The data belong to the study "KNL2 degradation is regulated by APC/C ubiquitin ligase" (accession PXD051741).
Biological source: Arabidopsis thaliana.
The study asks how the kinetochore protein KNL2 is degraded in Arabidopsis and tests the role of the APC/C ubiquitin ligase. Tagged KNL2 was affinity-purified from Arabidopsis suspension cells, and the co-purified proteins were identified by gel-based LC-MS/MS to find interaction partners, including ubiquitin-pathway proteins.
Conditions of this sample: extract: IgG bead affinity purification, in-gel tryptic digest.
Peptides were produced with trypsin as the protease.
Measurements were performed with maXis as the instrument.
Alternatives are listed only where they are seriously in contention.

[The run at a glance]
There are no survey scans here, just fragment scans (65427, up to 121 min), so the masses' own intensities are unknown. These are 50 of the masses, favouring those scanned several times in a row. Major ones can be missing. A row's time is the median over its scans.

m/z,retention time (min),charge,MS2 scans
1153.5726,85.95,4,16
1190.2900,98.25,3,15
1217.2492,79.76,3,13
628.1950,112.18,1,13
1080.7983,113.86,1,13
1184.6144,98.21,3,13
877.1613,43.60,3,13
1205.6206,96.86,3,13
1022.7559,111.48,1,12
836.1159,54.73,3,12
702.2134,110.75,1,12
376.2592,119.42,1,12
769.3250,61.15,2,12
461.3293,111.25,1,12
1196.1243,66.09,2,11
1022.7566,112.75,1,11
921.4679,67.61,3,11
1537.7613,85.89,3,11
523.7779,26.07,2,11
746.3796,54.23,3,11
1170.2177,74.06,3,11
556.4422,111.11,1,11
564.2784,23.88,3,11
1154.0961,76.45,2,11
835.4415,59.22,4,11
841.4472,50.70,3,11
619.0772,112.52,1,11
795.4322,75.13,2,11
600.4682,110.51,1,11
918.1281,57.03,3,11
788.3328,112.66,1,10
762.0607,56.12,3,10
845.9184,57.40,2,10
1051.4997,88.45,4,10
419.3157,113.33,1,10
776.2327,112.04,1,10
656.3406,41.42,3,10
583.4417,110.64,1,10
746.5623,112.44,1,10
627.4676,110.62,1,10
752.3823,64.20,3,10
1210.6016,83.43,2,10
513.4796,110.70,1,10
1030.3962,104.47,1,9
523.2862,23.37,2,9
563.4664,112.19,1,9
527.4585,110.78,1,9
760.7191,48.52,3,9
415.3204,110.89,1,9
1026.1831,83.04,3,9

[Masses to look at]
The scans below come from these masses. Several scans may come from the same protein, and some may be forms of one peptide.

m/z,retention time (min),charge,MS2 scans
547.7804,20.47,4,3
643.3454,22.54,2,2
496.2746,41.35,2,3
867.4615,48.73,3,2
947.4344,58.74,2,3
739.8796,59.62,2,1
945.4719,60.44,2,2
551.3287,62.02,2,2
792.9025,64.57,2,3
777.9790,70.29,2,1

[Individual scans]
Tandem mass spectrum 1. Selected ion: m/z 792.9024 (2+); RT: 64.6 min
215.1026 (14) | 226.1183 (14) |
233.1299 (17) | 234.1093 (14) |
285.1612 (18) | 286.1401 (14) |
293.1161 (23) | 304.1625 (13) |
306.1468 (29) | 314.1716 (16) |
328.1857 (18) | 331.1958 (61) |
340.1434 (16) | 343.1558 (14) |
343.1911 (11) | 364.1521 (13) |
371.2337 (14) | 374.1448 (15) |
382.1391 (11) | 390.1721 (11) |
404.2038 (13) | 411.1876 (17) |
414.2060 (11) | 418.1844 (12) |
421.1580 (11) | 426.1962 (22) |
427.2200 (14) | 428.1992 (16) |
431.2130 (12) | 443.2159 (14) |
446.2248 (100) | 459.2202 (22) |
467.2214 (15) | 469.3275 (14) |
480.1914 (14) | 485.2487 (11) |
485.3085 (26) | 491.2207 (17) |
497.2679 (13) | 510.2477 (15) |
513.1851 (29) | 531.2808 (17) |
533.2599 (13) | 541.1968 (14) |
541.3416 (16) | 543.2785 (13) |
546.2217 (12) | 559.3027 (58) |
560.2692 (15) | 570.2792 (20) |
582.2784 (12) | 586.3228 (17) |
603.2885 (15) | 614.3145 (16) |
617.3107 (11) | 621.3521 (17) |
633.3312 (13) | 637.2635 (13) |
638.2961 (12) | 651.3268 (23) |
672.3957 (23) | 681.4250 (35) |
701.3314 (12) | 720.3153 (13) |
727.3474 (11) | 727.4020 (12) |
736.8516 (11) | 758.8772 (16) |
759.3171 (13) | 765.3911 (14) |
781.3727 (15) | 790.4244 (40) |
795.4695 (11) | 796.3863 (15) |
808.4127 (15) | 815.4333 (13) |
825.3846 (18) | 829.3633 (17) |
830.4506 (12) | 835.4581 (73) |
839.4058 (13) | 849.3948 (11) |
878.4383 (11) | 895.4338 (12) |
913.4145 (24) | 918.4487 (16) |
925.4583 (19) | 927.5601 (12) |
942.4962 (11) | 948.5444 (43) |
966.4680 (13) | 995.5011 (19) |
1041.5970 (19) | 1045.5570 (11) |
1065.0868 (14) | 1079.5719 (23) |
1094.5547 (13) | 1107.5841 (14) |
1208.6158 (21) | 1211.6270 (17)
Assignments: [(331.1958, "y3"), (446.2248, "y4"), (559.3027, "y5"), (672.3957, "y6"), (835.4581, "y7"), (948.5444, "y8"), (1079.5719, "y9"), (1208.6158, "y10"), (306.1468, "b3"), (637.2635, "b6"), (913.4145, "b8"), (314.1716, "y3-NH3"), (531.2808, "y9-H2O 2+"), (364.1521, "int YAE")]
Best match: AAYAEMLYILDPSK, probability 0.99
From: N-terminal acetyltransferase A complex auxiliary subunit NAA15 (NAA15, Q8VZM1)

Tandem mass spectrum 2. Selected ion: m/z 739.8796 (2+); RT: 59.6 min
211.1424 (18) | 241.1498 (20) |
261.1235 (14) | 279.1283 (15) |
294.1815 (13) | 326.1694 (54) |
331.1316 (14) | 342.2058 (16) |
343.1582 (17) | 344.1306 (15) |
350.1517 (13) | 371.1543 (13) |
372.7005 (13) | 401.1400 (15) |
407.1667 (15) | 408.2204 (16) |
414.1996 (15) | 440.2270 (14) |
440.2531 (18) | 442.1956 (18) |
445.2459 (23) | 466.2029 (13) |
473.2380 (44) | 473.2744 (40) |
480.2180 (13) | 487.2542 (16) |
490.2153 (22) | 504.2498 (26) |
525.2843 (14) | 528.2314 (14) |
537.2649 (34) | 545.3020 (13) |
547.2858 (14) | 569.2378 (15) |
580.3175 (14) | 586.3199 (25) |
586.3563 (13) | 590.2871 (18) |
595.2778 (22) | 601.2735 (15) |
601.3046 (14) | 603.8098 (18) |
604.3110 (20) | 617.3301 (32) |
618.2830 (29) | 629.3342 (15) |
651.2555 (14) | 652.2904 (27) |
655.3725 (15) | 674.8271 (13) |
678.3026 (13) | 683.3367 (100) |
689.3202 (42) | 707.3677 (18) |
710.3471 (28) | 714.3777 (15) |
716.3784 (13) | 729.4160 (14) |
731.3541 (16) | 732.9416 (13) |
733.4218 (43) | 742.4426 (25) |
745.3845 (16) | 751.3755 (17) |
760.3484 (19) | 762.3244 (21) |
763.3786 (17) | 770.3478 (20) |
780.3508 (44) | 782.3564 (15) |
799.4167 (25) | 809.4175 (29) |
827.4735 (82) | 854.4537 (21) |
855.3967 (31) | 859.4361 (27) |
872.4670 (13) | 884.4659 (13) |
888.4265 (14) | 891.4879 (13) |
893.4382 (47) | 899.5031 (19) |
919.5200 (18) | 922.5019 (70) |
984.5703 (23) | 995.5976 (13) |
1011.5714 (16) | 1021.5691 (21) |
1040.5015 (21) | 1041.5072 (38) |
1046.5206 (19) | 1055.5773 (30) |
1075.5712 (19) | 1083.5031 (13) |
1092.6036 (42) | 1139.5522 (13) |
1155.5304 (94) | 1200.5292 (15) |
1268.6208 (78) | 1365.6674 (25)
Assignments: [(294.1815, "y2"), (408.2204, "y3"), (537.2649, "y4"), (652.2904, "y5"), (780.3508, "y6"), (893.4382, "y7"), (1040.5015, "y8"), (1155.5304, "y9"), (1268.6208, "y10"), (1365.6674, "y11"), (683.3367, "y11 2+"), (211.1424, "b2"), (586.3199, "b5"), (827.4735, "b7"), (674.8271, "y11-NH3 2+"), (731.3541, "prec-NH3 2+"), (326.1694, "int PLD"), (473.2380, "int PLDF"), (714.3777, "int PLDFLQ")]
Best match: IPLDFLQDENFK, probability 0.99
From: N-terminal acetyltransferase A complex auxiliary subunit NAA15 (NAA15, Q8VZM1)

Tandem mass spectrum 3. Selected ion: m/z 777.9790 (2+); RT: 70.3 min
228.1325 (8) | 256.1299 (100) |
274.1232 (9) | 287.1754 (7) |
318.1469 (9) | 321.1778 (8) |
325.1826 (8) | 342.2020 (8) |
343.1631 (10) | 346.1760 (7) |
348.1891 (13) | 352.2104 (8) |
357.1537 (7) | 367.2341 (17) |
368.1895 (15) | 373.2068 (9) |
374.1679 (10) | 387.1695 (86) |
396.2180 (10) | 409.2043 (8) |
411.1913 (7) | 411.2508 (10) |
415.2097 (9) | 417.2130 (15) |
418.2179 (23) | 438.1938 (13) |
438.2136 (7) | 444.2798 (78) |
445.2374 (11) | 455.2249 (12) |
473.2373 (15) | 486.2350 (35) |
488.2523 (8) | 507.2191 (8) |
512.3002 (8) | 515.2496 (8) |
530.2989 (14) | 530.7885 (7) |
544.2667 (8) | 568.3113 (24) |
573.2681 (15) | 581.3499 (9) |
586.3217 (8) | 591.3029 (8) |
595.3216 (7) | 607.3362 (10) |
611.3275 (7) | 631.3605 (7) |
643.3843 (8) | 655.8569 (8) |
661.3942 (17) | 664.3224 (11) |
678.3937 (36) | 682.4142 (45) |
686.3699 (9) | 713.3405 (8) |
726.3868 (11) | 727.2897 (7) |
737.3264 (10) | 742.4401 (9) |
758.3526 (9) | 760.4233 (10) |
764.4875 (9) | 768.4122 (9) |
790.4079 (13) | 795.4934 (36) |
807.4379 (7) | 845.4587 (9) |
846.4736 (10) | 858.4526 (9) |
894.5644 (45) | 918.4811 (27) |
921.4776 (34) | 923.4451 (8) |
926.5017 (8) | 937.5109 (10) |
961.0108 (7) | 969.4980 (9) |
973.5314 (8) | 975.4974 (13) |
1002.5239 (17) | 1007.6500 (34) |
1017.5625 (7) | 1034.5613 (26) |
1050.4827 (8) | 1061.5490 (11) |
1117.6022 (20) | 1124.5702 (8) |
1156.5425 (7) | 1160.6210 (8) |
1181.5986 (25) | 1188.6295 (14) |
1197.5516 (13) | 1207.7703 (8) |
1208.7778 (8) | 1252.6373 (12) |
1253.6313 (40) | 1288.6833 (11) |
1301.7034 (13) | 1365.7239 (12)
Assignments: [(373.2068, "y3"), (682.4142, "y6"), (795.4934, "y7"), (894.5644, "y8"), (1007.6500, "y9"), (1207.7703, "y11"), (348.1891, "b3"), (661.3942, "b6"), (417.2130, "b4-H2O"), (530.2989, "b5-H2O"), (643.3843, "b6-H2O"), (742.4401, "b7-H2O"), (1208.7778, "y11 M+1")]
Best match: ALYSILVLPLVEPK, probability 0.90
From: hypothetical protein (AT9943_LOCUS7250, A0A7G2E9S6)

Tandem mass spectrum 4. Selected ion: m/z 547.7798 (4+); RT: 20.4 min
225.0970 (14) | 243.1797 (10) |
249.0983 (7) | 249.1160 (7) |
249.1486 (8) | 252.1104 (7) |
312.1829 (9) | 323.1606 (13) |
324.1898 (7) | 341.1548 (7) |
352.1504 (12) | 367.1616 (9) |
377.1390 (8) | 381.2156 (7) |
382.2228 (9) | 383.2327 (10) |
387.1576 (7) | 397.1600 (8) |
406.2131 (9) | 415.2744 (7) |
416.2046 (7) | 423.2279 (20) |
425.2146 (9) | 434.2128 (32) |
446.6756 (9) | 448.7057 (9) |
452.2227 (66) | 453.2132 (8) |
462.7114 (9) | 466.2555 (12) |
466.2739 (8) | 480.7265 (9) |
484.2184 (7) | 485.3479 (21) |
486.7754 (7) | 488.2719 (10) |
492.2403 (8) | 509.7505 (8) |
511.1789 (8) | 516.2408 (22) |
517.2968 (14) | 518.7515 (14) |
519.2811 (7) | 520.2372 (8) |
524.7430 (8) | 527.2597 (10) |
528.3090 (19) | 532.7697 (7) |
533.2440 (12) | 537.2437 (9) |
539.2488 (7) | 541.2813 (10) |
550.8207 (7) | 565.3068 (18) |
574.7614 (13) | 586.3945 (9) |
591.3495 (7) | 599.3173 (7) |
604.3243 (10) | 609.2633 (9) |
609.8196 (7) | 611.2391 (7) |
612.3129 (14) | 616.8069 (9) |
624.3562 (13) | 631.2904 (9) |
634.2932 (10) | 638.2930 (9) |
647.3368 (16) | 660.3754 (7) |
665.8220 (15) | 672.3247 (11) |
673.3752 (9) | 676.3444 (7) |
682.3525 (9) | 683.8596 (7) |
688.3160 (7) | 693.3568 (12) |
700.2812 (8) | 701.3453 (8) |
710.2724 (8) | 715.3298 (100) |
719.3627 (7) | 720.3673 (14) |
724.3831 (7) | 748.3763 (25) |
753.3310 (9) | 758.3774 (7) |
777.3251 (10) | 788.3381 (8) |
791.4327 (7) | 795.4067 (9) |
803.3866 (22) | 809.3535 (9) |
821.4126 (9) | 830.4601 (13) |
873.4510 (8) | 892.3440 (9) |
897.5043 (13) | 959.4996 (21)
Assignments: [(485.3479, "y4"), (243.1797, "y4 2+"), (586.3945, "y5"), (830.4601, "y7"), (959.4996, "y8"), (683.8596, "y12 2+"), (748.3763, "y13 2+"), (452.2227, "b4"), (565.3068, "b5"), (693.3568, "b6"), (803.3866, "y14-H2O 2+"), (434.2128, "b4-H2O"), (676.3444, "b6-NH3"), (511.1789, "int HEED")]
Best match: VHSQIQEAAQHEEDTPLKK, probability 0.90
From: Calcium-transporting ATPase 4, endoplasmic reticulum-type (ECA4, Q9XES1) (or a close relative)

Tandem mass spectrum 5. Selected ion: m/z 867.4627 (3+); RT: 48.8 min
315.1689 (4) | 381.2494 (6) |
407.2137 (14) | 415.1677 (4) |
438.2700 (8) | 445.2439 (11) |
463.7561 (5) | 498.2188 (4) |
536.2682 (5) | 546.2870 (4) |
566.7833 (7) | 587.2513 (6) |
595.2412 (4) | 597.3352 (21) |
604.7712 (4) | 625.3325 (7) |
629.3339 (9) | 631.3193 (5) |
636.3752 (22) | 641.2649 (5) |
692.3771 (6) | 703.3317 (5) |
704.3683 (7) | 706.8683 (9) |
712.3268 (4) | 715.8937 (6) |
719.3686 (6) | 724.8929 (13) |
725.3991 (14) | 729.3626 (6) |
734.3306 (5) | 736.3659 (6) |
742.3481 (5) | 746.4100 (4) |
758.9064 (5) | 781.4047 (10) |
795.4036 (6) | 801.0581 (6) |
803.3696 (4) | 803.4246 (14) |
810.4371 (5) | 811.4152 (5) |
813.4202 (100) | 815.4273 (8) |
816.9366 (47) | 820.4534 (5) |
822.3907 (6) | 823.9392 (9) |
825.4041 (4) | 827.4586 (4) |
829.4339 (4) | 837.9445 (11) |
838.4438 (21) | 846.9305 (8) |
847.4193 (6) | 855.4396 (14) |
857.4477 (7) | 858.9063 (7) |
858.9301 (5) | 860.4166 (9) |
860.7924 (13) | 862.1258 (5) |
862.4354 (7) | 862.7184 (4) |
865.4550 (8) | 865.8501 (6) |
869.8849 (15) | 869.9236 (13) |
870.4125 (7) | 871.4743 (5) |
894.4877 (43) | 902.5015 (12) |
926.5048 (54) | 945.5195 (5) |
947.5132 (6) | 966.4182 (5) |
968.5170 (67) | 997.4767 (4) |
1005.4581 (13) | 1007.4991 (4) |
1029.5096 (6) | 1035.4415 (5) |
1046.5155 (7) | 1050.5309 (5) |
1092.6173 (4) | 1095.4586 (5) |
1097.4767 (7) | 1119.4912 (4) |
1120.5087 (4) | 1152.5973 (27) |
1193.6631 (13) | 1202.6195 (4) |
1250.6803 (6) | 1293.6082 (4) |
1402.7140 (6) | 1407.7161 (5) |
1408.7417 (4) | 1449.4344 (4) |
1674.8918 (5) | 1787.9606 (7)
Assignments: [(629.3339, "y6"), (315.1689, "y6 2+"), (813.4202, "y8"), (407.2137, "y8 2+"), (926.5048, "y9"), (463.7561, "y9 2+"), (1193.6631, "y12"), (597.3352, "y12 2+"), (1250.6803, "y13"), (724.8929, "y15 2+"), (816.9366, "y17 2+"), (815.4273, "y26 3+"), (742.3481, "b8"), (855.4396, "b9"), (968.5170, "b10"), (1152.5973, "b12"), (625.3325, "b13 2+"), (1407.7161, "b15"), (704.3683, "b15 2+"), (781.4047, "b17 2+"), (1674.8918, "b18"), (837.9445, "b18 2+"), (1787.9606, "b19"), (894.4877, "b19 2+"), (795.4036, "y8-H2O"), (715.8937, "y15-H2O 2+"), (829.4339, "b18-NH3 2+"), (381.2494, "int GILP"), (725.3991, "y15 2+ M+1"), (838.4438, "b18 2+ M+1")]
Best match: RPSAN(deam)GTGILPSPTGPGILPSPAQGTR, probability 0.40 or RPSAN(deam)GTGLLPSPTGPGILPSPAQGTR, probability 0.40
These differ only by I and L, which have the same mass.
From: Flowering time control protein FPA (FPA, Q8LPQ9)

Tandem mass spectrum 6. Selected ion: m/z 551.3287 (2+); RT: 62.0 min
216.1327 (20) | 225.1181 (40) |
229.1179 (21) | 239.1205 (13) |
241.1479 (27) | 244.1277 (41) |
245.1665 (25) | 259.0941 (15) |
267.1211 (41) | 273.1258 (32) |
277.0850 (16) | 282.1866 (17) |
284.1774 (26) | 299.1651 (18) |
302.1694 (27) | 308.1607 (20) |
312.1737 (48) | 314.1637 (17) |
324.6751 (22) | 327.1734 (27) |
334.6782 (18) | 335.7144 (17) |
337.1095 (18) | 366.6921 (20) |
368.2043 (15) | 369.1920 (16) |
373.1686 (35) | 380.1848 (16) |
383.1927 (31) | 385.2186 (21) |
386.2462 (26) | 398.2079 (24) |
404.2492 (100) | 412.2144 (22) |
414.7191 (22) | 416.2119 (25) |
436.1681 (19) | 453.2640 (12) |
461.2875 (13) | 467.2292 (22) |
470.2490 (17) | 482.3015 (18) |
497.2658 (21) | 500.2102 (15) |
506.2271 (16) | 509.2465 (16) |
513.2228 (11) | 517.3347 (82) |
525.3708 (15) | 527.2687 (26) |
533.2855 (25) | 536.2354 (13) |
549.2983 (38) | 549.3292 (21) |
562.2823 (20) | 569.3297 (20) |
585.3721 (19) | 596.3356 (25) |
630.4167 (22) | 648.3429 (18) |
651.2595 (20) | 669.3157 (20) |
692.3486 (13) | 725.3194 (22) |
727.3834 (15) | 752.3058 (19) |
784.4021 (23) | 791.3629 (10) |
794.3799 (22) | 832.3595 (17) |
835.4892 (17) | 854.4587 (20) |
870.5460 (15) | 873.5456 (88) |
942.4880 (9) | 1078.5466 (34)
Assignments: [(404.2492, "y4"), (517.3347, "y5"), (630.4167, "y6"), (873.5456, "y9"), (229.1179, "b2"), (373.1686, "b4"), (216.1327, "y2-H2O"), (244.1277, "int SGV")]
Best match: DISGVLLGLSK, probability 0.99
From: Uncharacterized protein At3g06530 (At3g06530, Q9C8Z4)

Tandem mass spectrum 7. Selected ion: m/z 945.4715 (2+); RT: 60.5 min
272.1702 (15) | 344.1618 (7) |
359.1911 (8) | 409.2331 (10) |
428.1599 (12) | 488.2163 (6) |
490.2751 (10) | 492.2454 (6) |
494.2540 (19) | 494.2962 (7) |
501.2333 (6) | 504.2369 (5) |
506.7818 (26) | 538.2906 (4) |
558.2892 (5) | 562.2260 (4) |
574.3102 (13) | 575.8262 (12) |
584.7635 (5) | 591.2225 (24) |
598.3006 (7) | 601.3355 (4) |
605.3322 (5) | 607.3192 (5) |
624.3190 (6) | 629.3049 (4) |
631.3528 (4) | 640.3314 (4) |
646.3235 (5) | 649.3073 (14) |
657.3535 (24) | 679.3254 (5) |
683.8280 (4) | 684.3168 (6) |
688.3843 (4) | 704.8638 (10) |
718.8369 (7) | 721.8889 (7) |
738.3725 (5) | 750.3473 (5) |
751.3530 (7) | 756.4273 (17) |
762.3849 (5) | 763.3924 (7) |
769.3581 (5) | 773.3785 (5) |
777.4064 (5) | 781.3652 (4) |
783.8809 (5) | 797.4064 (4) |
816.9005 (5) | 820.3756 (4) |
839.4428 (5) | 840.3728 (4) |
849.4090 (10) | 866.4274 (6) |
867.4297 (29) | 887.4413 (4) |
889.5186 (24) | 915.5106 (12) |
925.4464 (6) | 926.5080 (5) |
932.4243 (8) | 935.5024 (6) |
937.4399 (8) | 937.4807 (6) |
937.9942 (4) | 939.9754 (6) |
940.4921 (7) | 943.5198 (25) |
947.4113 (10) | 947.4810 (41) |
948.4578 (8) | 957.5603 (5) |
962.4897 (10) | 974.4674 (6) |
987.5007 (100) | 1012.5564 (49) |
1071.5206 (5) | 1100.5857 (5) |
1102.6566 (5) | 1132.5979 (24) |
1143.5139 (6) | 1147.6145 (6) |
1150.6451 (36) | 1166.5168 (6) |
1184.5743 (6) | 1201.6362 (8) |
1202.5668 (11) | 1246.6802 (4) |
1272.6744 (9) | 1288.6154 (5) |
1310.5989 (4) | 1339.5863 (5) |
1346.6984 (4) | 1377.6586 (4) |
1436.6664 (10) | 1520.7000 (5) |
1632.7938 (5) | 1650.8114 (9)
Assignments: [(272.1702, "y2"), (409.2331, "y3"), (887.4413, "y7"), (974.4674, "y8"), (1202.5668, "y10"), (1436.6664, "y12"), (718.8369, "y12 2+"), (867.4297, "y15 2+"), (601.3355, "b6"), (1184.5743, "y10-H2O"), (849.4090, "b16-H2O 2+")]
Best match: GVPSLFSDLSSLYDHPR, probability 0.90
From: N-terminal acetyltransferase A complex auxiliary subunit NAA15 (NAA15, Q8VZM1)

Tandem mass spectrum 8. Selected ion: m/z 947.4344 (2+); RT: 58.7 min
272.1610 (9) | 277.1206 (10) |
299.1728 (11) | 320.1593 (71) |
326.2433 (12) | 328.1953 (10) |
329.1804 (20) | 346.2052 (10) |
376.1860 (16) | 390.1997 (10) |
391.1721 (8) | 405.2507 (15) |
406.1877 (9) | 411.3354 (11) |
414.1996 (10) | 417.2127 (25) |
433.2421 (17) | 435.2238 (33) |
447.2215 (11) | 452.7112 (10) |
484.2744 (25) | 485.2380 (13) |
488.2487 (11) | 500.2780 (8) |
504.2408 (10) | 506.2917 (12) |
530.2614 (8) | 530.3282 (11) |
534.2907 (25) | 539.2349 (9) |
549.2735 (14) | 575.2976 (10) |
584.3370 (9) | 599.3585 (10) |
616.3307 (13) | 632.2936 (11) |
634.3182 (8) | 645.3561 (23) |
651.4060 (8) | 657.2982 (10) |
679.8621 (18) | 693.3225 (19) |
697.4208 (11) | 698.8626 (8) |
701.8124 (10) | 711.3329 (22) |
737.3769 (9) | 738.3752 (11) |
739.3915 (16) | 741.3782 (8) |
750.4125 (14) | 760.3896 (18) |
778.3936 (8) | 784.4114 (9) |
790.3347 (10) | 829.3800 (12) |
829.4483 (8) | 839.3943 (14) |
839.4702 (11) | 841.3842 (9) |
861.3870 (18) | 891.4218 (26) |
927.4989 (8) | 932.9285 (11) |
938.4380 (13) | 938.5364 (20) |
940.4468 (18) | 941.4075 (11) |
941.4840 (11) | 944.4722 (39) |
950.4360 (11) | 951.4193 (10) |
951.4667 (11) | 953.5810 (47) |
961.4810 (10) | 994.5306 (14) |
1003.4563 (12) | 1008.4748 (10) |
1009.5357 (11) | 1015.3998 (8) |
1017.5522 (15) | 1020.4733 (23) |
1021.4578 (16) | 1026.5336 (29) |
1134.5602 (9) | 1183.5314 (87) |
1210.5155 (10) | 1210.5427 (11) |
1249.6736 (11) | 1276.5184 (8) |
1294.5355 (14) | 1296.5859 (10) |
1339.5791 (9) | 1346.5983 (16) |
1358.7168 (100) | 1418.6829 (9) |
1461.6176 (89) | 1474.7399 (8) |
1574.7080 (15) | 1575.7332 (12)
Assignments: [(346.2052, "y3"), (530.3282, "y5"), (645.3561, "y6"), (760.3896, "y7"), (891.4218, "y8"), (1020.4733, "y9"), (1183.5314, "y10"), (1346.5983, "y11"), (1461.6176, "y12"), (1574.7080, "y13"), (861.3870, "y14 2+"), (320.1593, "b3"), (433.2421, "b4"), (711.3329, "b6"), (1003.4563, "b8"), (328.1953, "y3-H2O"), (329.1804, "y3-NH3"), (530.2614, "b5-H2O"), (693.3225, "b6-H2O"), (405.2507, "a4"), (938.4380, "prec-H2O 2+"), (376.1860, "int FID"), (447.2215, "int AFID")]
Best match: TAFIDYYEMDDALQAK, probability 0.99
From: Flowering time control protein FPA (FPA, Q8LPQ9)

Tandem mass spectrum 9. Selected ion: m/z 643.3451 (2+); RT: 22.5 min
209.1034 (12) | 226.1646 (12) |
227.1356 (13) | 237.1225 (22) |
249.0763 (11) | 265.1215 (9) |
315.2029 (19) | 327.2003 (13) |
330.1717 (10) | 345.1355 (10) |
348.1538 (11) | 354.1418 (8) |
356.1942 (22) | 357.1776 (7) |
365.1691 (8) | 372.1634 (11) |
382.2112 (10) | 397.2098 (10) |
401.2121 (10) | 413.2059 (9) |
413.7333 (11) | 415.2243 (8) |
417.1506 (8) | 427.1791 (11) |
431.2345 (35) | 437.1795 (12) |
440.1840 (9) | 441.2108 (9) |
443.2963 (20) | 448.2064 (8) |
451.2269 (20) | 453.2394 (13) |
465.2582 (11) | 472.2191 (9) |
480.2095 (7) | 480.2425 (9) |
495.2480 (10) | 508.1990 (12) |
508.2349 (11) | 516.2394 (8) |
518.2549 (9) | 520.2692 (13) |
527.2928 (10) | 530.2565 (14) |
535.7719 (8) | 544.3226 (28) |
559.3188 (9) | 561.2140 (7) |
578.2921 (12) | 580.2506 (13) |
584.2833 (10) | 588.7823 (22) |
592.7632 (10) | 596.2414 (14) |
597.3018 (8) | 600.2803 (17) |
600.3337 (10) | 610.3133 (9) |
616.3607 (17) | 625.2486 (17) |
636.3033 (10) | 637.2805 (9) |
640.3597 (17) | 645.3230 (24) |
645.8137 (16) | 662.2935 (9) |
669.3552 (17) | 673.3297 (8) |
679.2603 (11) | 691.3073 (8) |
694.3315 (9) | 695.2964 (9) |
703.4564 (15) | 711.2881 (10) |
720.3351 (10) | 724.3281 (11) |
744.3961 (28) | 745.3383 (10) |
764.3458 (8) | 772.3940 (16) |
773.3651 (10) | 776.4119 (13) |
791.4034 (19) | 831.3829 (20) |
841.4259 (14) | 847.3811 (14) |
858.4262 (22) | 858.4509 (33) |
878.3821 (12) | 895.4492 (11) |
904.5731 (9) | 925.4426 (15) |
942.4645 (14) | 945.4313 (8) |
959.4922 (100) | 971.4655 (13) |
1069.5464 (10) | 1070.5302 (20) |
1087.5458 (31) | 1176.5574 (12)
Assignments: [(431.2345, "y4"), (544.3226, "y5"), (744.3961, "y7"), (858.4509, "y8"), (959.4922, "y9"), (480.2425, "y9 2+"), (1087.5458, "y10"), (327.2003, "b3"), (527.2928, "y5-NH3"), (841.4259, "y8-NH3"), (942.4645, "y9-NH3"), (1069.5464, "y10-H2O"), (1070.5302, "y10-NH3"), (535.7719, "y10-NH3 2+"), (895.4492, "b9-NH3")]
Best match: VVQTNEALGQAR, probability 0.99
From: N-terminal acetyltransferase A complex auxiliary subunit NAA15 (NAA15, Q8VZM1)

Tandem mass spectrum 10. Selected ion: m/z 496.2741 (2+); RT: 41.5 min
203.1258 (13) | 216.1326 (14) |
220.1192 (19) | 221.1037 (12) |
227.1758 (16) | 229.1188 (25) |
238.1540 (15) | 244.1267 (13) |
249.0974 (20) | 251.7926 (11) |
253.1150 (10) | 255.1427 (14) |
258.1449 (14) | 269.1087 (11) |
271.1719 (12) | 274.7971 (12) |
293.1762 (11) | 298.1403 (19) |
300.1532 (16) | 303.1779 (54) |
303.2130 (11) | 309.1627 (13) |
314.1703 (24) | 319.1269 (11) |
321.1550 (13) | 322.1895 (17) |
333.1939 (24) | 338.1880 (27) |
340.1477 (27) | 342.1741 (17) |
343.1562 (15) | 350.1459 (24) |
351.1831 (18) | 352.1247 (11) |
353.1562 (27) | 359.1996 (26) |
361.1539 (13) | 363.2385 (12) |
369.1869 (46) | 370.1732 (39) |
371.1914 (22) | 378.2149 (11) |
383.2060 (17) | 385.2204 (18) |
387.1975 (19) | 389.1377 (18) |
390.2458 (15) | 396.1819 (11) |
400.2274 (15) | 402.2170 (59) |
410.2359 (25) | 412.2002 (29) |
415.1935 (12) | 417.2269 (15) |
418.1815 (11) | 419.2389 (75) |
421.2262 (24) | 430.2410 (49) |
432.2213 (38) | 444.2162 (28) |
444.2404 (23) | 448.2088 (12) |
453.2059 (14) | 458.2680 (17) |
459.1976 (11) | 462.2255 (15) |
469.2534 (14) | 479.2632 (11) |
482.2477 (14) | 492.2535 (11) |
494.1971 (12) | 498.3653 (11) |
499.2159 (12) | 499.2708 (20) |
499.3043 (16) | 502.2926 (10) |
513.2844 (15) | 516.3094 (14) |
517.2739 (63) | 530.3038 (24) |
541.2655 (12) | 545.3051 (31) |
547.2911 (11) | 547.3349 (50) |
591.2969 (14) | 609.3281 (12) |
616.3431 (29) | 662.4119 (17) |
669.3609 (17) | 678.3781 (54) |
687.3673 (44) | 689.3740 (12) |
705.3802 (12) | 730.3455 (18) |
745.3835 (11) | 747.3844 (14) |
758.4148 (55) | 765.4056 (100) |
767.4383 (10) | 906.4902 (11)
Assignments: [(322.1895, "y2"), (419.2389, "y3"), (547.3349, "y4"), (678.3781, "y5"), (765.4056, "y6"), (383.2060, "y6 2+"), (314.1703, "b3"), (402.2170, "y3-NH3"), (530.3038, "y4-NH3")]
Best match: (ac)-ALSMKPFR, probability 0.98
From: Flowering time control protein FPA (FPA, Q8LPQ9)

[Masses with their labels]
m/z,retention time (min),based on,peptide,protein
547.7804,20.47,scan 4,VHSQIQEAAQHEEDTPLKK,ECA4 (or a close relative)
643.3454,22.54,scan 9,VVQTNEALGQAR,NAA15
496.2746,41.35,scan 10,(ac)-ALSMKPFR,FPA
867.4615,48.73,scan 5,RPSAN(deam)GTGILPSPTGPGILPSPAQGTR (I or L uncertain),FPA
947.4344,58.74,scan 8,TAFIDYYEMDDALQAK,FPA
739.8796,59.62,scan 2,IPLDFLQDENFK,NAA15
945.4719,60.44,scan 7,GVPSLFSDLSSLYDHPR,NAA15
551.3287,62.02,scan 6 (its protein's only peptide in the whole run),DISGVLLGLSK,At3g06530 (rests on one peptide)
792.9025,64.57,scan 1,AAYAEMLYILDPSK,NAA15
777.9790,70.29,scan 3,ALYSILVLPLVEPK,hypothetical protein (A0A7G2E9S6)

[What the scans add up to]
- Scans 1, 2, 7 and 9: 4 peptides of N-terminal acetyltransferase A complex auxiliary subunit NAA15 (NAA15, Q8VZM1). These scans cover residues 304-315, 329-345, 767-780 and 795-806 of its 897 residues.
- Scans 5, 8 and 10: 3 peptides of Flowering time control protein FPA (FPA, Q8LPQ9). These scans cover residues 2-9, 132-147 and 351-377 of its 901 residues.